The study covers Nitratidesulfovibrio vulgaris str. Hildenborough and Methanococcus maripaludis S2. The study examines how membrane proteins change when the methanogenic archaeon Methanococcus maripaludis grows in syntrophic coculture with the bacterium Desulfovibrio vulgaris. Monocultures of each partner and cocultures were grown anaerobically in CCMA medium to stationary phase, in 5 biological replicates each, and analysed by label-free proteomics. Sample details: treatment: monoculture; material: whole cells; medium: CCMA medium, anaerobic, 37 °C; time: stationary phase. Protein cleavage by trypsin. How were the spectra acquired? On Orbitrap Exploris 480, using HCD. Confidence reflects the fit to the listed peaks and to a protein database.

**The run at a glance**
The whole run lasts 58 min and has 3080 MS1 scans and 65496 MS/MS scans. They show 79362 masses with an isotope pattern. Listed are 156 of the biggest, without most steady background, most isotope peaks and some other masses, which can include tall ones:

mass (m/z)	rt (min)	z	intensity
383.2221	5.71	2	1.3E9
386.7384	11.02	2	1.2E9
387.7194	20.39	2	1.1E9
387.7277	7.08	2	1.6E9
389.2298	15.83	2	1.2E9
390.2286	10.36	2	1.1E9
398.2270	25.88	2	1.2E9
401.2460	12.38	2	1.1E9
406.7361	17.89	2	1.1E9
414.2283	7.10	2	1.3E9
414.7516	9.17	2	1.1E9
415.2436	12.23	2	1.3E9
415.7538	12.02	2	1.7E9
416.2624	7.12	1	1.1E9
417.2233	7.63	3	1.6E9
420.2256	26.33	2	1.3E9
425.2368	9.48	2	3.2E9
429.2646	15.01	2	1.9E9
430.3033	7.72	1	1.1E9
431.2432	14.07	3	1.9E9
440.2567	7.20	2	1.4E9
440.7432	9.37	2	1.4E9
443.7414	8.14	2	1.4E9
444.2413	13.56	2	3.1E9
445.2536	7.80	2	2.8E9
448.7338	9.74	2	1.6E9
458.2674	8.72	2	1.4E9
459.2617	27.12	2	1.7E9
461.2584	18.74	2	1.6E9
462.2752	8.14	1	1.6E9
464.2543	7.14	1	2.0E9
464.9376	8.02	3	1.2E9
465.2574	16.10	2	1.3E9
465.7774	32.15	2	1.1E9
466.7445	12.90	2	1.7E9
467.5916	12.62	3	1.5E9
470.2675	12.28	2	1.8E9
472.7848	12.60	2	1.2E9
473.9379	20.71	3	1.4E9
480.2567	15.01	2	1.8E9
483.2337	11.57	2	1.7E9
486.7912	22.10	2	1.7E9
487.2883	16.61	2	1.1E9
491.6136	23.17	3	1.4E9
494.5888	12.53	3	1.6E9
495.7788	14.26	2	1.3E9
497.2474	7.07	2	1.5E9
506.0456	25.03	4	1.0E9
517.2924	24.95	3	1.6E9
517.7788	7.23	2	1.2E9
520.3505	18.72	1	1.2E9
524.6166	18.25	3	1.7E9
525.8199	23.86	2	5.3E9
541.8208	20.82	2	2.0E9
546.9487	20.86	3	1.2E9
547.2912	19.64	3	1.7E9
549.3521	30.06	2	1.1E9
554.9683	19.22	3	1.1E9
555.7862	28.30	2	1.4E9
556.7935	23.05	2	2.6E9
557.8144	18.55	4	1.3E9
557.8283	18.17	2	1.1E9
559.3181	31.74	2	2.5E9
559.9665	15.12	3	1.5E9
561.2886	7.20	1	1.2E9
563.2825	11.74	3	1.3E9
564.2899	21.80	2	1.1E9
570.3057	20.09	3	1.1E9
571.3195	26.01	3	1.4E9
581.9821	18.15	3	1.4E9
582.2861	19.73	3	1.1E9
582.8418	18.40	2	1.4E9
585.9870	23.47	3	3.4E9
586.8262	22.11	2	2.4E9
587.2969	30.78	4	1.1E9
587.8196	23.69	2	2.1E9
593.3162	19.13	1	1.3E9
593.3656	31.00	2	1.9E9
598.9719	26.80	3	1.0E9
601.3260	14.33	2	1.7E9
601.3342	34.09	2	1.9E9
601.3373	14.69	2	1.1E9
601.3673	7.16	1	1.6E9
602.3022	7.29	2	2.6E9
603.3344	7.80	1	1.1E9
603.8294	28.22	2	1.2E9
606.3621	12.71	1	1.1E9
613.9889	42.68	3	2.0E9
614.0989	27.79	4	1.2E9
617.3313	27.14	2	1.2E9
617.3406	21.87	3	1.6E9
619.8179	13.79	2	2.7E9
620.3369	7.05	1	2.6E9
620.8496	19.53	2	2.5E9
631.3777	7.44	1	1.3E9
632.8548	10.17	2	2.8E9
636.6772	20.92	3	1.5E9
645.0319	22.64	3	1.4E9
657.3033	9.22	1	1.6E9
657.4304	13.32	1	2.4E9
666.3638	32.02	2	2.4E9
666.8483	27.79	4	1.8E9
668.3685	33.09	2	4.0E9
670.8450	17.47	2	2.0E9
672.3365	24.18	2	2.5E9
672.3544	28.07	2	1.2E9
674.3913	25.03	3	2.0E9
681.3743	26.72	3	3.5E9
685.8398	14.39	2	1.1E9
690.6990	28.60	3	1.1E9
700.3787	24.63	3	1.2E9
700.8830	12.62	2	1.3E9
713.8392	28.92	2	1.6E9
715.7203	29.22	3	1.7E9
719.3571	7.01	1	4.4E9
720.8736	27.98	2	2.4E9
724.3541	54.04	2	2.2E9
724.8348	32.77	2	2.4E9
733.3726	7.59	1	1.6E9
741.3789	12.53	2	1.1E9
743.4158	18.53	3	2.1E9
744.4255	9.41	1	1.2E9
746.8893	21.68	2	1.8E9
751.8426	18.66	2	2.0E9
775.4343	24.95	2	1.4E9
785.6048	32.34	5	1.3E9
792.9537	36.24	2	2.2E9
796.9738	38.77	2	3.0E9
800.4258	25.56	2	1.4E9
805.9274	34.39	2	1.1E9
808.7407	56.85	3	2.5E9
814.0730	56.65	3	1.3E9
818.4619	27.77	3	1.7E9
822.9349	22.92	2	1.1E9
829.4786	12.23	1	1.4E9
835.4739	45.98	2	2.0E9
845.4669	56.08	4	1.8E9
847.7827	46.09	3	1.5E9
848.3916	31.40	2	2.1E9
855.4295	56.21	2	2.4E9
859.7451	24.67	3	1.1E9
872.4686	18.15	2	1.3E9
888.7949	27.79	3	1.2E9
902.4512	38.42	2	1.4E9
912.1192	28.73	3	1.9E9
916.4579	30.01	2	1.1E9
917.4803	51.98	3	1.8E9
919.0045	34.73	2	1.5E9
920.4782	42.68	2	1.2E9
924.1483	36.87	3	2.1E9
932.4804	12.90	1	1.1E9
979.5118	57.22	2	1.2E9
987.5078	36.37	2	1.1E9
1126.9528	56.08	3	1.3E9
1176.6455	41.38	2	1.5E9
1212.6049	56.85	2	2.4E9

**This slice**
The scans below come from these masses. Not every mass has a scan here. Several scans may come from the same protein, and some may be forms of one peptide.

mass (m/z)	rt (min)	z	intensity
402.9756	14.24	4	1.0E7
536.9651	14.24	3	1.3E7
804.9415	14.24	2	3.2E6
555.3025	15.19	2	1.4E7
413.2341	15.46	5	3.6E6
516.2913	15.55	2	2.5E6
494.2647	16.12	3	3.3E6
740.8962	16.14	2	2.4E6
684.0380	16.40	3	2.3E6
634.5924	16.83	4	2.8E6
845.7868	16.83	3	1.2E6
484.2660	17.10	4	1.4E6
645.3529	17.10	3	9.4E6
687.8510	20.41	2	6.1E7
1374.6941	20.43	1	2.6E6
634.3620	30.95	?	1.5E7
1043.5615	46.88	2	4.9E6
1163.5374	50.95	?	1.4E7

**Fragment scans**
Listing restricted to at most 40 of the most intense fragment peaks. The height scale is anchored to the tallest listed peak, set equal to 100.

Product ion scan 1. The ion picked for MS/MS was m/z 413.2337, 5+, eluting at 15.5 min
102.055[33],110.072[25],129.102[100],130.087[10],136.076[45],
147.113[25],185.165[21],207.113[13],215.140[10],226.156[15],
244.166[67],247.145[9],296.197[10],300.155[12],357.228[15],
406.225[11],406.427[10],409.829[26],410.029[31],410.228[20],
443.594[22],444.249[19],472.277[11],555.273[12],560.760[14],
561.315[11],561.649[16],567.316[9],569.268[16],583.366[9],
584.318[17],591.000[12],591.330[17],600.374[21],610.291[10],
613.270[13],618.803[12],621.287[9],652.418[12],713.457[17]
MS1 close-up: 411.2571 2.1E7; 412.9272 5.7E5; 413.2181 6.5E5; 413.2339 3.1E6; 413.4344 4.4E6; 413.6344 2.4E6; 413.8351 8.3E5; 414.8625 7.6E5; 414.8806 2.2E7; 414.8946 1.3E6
Assignments:
Imm-E	102.055
Imm-H	110.072
y1-H2O	129.102
y1-NH3	130.087
Imm-Y	136.076
y1	147.113
y2-H2O	226.156
y2	244.166
y6^2	357.228
p-NH3^5	409.829
p-NH3^5 M+1	410.029
p-NH3^5 M+2	410.228
y11^3	443.594
y4	472.277
b9-NH3^2	560.760
y14^3	567.316
b9^2	569.268
y15^3	591.000
y15^3 M+1	591.330
y5	600.374
b10-NH3^2	610.291
b10^2	618.803
b5	621.287
y6	713.457
Call: KYAEEIHEHVIIKEVPK
Probability correct: 0.99

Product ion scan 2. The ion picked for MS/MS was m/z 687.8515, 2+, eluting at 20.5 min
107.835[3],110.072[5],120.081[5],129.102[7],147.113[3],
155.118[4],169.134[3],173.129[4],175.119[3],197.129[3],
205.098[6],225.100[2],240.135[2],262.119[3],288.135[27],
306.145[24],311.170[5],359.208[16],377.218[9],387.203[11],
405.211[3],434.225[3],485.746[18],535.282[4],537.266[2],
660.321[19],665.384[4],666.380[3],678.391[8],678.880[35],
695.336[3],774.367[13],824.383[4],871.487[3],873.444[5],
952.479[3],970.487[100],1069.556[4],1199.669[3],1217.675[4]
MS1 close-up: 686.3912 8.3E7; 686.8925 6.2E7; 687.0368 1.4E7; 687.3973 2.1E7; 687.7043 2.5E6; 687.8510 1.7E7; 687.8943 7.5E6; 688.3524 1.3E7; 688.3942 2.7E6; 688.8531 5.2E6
Assignments:
Imm-F	120.081
y1-H2O	129.102
y1	147.113
VP-CO internal	169.134
VP internal	197.129
b2	205.098
b3-H2O	288.135
b3	306.145
PVN internal	311.170
a4	377.218
b4-H2O	387.203
b4	405.211
y4	434.225
y9^2	485.746
y10^2	535.282
PVNPE internal	537.266
y6	660.321
y7	774.367
y9-H2O	952.479
y9	970.487
y10	1069.556
Call: FGTVPVNPESAEK
Probability correct: 0.99

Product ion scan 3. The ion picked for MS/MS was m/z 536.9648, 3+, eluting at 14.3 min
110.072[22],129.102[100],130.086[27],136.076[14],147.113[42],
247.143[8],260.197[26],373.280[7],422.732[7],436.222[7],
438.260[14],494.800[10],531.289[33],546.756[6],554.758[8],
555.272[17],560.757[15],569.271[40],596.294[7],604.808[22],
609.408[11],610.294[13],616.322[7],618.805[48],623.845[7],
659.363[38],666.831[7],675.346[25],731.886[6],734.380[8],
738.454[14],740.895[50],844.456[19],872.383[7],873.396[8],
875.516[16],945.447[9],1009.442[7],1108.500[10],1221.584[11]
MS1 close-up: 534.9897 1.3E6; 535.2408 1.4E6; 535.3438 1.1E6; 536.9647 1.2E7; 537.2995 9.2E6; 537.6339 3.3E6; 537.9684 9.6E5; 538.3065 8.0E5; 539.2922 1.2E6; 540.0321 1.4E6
Compared with scan 1, this peptide measures about 453.26 Da lighter. The peaks in common include that scan's b9^2, b10^2 and y1. Shifted by that mass: scan 1's y6 to 260.197 (y2 here).
Assignments:
Imm-H	110.072
y1-H2O	129.102
y1-NH3	130.086
Imm-Y	136.076
y1	147.113
y2	260.197
y3	373.280
b7^2	436.222
y7^2	438.260
y8^2	494.800
p-NH3^3	531.289
b9-NH3^2	560.757
b9^2	569.271
y5	609.408
b10-NH3^2	610.294
b10^2	618.805
y10^2	623.845
y11^2	659.363
b11-NH3^2	666.831
b11^2	675.346
b12^2	731.886
b6	734.380
y6	738.454
y12^2	740.895
y7	875.516
Call: KYAEEIHEHVIIK
Probability correct: 0.99

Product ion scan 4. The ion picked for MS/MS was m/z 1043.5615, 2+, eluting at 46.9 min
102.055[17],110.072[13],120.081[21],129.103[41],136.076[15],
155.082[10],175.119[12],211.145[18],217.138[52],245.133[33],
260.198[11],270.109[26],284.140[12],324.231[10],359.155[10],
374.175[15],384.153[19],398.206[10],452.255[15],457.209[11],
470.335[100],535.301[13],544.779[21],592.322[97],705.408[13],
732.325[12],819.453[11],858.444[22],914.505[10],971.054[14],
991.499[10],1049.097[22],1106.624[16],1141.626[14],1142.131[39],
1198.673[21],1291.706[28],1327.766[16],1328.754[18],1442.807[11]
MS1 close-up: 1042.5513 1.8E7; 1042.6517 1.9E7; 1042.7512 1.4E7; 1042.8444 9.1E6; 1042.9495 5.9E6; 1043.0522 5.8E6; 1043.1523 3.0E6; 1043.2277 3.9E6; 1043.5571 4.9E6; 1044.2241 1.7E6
Assignments:
Imm-E	102.055
Imm-H	110.072
Imm-F	120.081
y1	175.119
Call: TDIEHKNPSIRDFPIFR via the M+1 peak
Probability correct: 0.20
Competing matches: EIHEHVIIK(ac)EVPKGMER [0.10]
Probable co-eluting peptide: MLETAGEIADGVLINASNPKDFEAAVPLIK (3+), giving b2 245.133, y2 260.198, b3 374.175, y4 470.335, b7 732.325, y12 1327.766

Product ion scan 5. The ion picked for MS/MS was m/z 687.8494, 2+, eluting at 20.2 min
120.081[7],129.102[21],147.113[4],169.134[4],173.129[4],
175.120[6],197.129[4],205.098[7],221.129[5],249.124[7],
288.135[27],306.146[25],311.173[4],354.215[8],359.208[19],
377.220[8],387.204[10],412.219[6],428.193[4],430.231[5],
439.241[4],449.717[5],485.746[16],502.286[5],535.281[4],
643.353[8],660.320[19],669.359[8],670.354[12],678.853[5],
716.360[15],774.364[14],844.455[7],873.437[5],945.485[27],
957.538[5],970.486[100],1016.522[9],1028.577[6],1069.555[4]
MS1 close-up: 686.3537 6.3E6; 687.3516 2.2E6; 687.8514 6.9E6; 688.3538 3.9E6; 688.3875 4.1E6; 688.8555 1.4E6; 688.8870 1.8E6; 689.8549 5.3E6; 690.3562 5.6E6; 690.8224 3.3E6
The same precursor as scan 2 and at about the same time. Shared peaks include scan 2's b3, y1, y6, y7, y9, y9^2, y10 and y10^2.
Assignments:
Imm-F	120.081
y1-H2O	129.102
y1	147.113
VP-CO internal	169.134
VP internal	197.129
b2	205.098
b3-H2O	288.135
b3	306.146
PVN internal	311.173
b4-H2O	387.204
y9^2	485.746
y10^2	535.281
y6	660.320
y7	774.364
y8	873.437
y9	970.486
y10	1069.555
Call: FGTVPVNPESAEK
Probability correct: 0.99
Probable co-eluting peptide: TFVALKPDTVER (2+), giving y1 175.120, b2 249.124, y6 716.360, y7 844.455, y8 957.538, y9 1028.577

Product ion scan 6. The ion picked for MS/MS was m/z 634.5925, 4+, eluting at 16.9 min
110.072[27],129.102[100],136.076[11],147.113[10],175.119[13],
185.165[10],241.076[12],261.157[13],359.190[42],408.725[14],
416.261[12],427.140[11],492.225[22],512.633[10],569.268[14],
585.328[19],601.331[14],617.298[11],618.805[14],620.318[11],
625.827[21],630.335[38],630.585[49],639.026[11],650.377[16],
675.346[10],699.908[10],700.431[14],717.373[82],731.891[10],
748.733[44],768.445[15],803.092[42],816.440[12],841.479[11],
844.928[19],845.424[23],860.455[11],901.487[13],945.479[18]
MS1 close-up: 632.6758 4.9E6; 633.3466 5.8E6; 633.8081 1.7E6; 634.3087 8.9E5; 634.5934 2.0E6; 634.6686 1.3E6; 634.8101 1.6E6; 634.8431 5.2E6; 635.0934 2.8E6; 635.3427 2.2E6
Compared with scan 1, the neutral mass is about 473.21 Da heavier. Shared peaks include scan 1's b9^2 and b10^2. Moved by the same mass, divided by the ion's charge: scan 1's y1 to 620.318 (y5 here), y2 to 717.373 (y6 here), y4 to 945.479 (y8 here), y11^3 to 601.331 (y15^3 here), y15^3 to 748.733 (y19^3 here).
Assignments:
Imm-H	110.072
Imm-Y	136.076
y1	175.119
y6^2	359.190
y7^2	408.725
y4	492.225
y13^3	512.633
b9^2	569.268
y10-NH3^2	585.328
y15^3	601.331
b10^2	618.805
y5	620.318
p-NH3^4	630.335
p-NH3^4 M+1	630.585
y16^3	639.026
y11^2	650.377
b11^2	675.346
y12^2	699.908
y6	717.373
b12^2	731.891
y19^3	748.733
y13^2	768.445
y20^3	803.092
y7	816.440
b14^2	860.455
y15^2	901.487
y8	945.479
Call: KYAEEIHEHVIIKEVPKGMER
Probability correct: 0.99

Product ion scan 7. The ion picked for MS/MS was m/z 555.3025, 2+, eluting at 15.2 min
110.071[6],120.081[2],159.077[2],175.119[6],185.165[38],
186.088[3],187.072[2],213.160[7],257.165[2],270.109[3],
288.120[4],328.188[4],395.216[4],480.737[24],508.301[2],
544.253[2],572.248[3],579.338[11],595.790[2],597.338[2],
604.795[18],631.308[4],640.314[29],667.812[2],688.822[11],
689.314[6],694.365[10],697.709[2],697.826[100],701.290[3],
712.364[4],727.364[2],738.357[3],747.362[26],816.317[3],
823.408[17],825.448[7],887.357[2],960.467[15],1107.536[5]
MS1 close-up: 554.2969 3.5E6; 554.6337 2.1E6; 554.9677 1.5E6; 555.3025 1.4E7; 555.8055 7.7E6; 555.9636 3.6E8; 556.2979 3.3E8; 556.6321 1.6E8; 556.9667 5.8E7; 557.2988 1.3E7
Assignments:
Imm-H	110.071
b3	186.088
y5	597.338
y6-H2O	694.365
y6	712.364
y7	825.448
Call: GGAVLDIHAEK
Probability correct: 0.90

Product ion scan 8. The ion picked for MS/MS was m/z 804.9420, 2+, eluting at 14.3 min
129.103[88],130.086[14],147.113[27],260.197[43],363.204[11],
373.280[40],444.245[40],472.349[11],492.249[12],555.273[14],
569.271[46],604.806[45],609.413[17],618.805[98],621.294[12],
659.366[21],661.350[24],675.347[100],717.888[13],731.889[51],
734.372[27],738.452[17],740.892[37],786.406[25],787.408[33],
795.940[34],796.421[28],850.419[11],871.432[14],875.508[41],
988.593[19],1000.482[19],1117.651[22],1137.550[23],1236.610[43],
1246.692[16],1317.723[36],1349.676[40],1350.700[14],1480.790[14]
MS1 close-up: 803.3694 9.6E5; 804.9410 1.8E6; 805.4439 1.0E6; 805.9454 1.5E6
Same neutral mass as scan 3, in a different charge state and at about the same time. The peaks in common include that scan's y1, y2, y3, y5, y6, y7, y11^2 and y12^2.
Assignments:
y1-H2O	129.103
y1-NH3	130.086
y1	147.113
y2	260.197
b3	363.204
y3	373.280
y4	472.349
b4	492.249
b9^2	569.271
y5	609.413
b10^2	618.805
b5	621.294
y11^2	659.366
b11^2	675.347
b12^2	731.889
b6	734.372
y6	738.452
y12^2	740.892
p-H2O^2	795.940
p-NH3^2	796.421
b7	871.432
y7	875.508
y8	988.593
b8	1000.482
y9	1117.651
b9	1137.550
b10	1236.610
y10	1246.692
y11	1317.723
b11	1349.676
y12	1480.790
Call: KYAEEIHEHVIIK
Probability correct: 0.99

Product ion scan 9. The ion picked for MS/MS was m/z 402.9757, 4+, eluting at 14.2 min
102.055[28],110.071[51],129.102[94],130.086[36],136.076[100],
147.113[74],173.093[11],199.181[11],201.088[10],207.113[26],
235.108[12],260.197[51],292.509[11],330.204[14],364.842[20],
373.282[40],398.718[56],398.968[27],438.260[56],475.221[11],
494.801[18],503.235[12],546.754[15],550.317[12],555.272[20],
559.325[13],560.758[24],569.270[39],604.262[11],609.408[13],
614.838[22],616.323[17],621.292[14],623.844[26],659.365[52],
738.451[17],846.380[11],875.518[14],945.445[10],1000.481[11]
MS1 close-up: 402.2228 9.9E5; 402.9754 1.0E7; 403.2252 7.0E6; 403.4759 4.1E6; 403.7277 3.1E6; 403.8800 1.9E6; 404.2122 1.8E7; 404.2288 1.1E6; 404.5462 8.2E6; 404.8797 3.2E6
The same neutral mass as scan 3, at another charge and at about the same time. The peaks in common include that scan's y3, y5, y6, y7, y7^2, y8^2, y10^2 and y11^2.
Assignments:
Imm-E	102.055
Imm-H	110.071
y1-H2O	129.102
y1-NH3	130.086
Imm-Y	136.076
y1	147.113
AE-CO internal	173.093
AE internal	201.088
YA-CO internal	207.113
YA internal	235.108
y2	260.197
y7^3	292.509
y8^3	330.204
y3	373.282
p-NH3^4	398.718
p-NH3^4 M+1	398.968
y7^2	438.260
b4-NH3	475.221
y8^2	494.801
HEHV internal	503.235
y9-H2O^2	550.317
y9^2	559.325
b9-NH3^2	560.758
b9^2	569.270
b5-NH3	604.262
y5	609.408
y10-H2O^2	614.838
b5	621.292
y10^2	623.844
y11^2	659.365
y6	738.451
y7	875.518
b8	1000.481
Call: KYAEEIHEHVIIK
Probability correct: 0.99

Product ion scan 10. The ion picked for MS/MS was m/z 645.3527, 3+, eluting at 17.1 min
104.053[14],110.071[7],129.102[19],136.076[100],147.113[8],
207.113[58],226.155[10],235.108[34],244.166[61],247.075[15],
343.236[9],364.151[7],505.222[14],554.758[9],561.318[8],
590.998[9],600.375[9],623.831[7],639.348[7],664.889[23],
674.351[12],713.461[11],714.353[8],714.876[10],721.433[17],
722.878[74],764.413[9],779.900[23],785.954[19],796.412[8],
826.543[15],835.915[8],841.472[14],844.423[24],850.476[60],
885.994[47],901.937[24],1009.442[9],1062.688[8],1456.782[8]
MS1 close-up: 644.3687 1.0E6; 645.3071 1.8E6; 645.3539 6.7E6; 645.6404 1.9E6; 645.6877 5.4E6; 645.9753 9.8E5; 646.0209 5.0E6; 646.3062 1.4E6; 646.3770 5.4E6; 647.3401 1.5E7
Relative to scan 1, the neutral mass is about 128.10 Da lighter. Recurring here: scan 1's y1, y2, y5, y6 and y15^3. Moved by the same mass, divided by the ion's charge: scan 1's b9^2 to 505.222 (b8^2 here), b10^2 to 554.758 (b9^2 here).
Assignments:
Imm-H	110.071
y1-H2O	129.102
Imm-Y	136.076
y1	147.113
a2	207.113
y2-H2O	226.155
b2	235.108
y2	244.166
y3	343.236
b3	364.151
b8^2	505.222
b9^2	554.758
y15^3	590.998
y5	600.375
p-H2O^3	639.348
y11^2	664.889
y6	713.461
y12^2	721.433
b12-H2O^2	722.878
y13^2	785.954
b13^2	796.412
y7	826.543
y14-H2O^2	841.472
y14^2	850.476
y15^2	885.994
b8	1009.442
Call: YAEEIHEHVIIKEVPK
Probability correct: 0.99

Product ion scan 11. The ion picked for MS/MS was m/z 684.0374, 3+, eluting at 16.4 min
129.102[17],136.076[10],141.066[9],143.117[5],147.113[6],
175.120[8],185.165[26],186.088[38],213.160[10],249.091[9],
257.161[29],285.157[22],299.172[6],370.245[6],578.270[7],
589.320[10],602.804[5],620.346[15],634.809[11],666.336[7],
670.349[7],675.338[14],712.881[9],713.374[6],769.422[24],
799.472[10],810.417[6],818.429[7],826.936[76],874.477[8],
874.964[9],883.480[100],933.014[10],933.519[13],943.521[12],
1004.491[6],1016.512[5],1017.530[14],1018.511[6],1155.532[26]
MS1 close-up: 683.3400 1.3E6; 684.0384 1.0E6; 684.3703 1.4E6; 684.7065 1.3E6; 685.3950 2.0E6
Assignments:
y1-H2O	129.102
y1	147.113
VL-CO internal	185.165
b3	186.088
VL internal	213.160
a4	257.161
b4	285.157
b14-NH3^2	666.336
y13^2	712.881
y14^2	769.422
y7	799.472
y15-NH3^2	818.429
y15^2	826.936
y16-H2O^2	874.477
y16-NH3^2	874.964
y16^2	883.480
y17^2	933.014
y17^2 M+1	933.519
y9	943.521
Call: GGAVLDIH(ox)AEKGSPNKELAK
Probability correct: 0.35

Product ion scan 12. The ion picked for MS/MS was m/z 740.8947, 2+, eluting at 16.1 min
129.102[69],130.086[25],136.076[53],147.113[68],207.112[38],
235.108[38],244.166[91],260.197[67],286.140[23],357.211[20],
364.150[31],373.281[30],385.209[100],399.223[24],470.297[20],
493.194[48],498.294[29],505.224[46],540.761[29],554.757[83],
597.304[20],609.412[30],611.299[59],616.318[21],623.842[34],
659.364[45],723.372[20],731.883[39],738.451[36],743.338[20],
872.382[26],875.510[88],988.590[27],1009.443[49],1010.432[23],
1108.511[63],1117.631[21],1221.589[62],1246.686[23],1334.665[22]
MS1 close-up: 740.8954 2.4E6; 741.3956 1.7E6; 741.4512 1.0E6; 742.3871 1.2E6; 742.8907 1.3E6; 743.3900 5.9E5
Against scan 8, the neutral mass is about 128.09 Da lighter. Shared peaks include that scan's y3, y5, y6, y7, y8, y9, y10 and y11^2. Moved by the same mass: that scan's b3 to 235.108 (b2 here), b4 to 364.150 (b3 here), b5 to 493.194 (b4 here), b7 to 743.338 (b6 here), b8 to 872.382 (b7 here).
Assignments:
y1-H2O	129.102
y1-NH3	130.086
Imm-Y	136.076
y1	147.113
a2	207.112
b2	235.108
y2	260.197
b3	364.150
y3	373.281
b4	493.194
b8^2	505.224
b9^2	554.757
y5	609.412
b10^2	611.299
y10^2	623.842
y11^2	659.364
p-H2O^2	731.883
y6	738.451
b6	743.338
b7	872.382
y7	875.510
y8	988.590
b8	1009.443
b9	1108.511
y9	1117.631
b10	1221.589
y10	1246.686
b11	1334.665
Call: YAEEIHEHVIIK
Probability correct: 0.99

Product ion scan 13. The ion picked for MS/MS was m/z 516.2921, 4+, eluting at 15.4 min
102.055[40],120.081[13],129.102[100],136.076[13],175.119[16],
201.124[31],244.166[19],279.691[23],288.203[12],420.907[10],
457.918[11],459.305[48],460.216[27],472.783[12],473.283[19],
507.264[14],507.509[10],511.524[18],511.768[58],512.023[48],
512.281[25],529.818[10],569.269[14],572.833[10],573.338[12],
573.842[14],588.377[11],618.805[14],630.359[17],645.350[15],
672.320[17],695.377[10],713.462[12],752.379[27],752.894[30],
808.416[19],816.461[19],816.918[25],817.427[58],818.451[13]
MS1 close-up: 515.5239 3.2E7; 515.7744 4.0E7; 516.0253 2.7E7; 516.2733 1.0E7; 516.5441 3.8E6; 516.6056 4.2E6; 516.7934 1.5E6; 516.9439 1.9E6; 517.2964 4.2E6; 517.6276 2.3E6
Same neutral mass as scan 1, in a different charge state and at about the same time. The peaks in common include that scan's b9^2, b10^2, y2 and y6.
Assignments:
Imm-E	102.055
y1-H2O	129.102
Imm-Y	136.076
y2	244.166
p-NH3^4	512.023
b9^2	569.269
b10^2	618.805
y16^3	645.350
y6	713.462
Call: KYAEEIHEHVIIKEVPK
Probability correct: 0.90

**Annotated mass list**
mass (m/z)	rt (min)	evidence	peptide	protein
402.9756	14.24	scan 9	KYAEEIHEHVIIK	Conserved hypothetical archaeal protein (Q6LXX3)
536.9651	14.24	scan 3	KYAEEIHEHVIIK	Conserved hypothetical archaeal protein (Q6LXX3)
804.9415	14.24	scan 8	KYAEEIHEHVIIK	Conserved hypothetical archaeal protein (Q6LXX3)
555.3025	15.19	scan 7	GGAVLDIHAEK	Conserved hypothetical archaeal protein (Q6LXX3)
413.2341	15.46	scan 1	KYAEEIHEHVIIKEVPK	Conserved hypothetical archaeal protein (Q6LXX3)
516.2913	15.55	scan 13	KYAEEIHEHVIIKEVPK	Conserved hypothetical archaeal protein (Q6LXX3)
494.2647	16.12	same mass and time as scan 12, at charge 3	YAEEIHEHVIIK	Conserved hypothetical archaeal protein (Q6LXX3)
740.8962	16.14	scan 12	YAEEIHEHVIIK	Conserved hypothetical archaeal protein (Q6LXX3)
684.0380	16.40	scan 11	GGAVLDIH(ox)AEKGSPNKELAK (only a guess)	Conserved hypothetical archaeal protein (Q6LXX3), if the peptide is right
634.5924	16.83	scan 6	KYAEEIHEHVIIKEVPKGMER	Conserved hypothetical archaeal protein (Q6LXX3)
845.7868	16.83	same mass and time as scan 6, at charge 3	KYAEEIHEHVIIKEVPKGMER	Conserved hypothetical archaeal protein (Q6LXX3)
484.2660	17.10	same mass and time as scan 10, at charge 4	YAEEIHEHVIIKEVPK	Conserved hypothetical archaeal protein (Q6LXX3)
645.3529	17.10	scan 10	YAEEIHEHVIIKEVPK	Conserved hypothetical archaeal protein (Q6LXX3)
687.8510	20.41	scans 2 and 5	FGTVPVNPESAEK	Conserved hypothetical archaeal protein (Q6LXX3)
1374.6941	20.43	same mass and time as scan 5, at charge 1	FGTVPVNPESAEK	Conserved hypothetical archaeal protein (Q6LXX3)
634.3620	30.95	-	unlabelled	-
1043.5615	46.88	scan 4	TDIEHKNPSIRDFPIFR via the M+1 peak (only a guess)	-
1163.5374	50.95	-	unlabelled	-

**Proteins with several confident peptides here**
- Scans 1, 2, 3, 5, 6, 7, 8, 9, 10, 12 and 13: 7 peptides of Conserved hypothetical archaeal protein (MMP1223, Q6LXX3). These scans cover residues 287-297 and 307-340 of its 492 residues. Scan 11 may belong here too.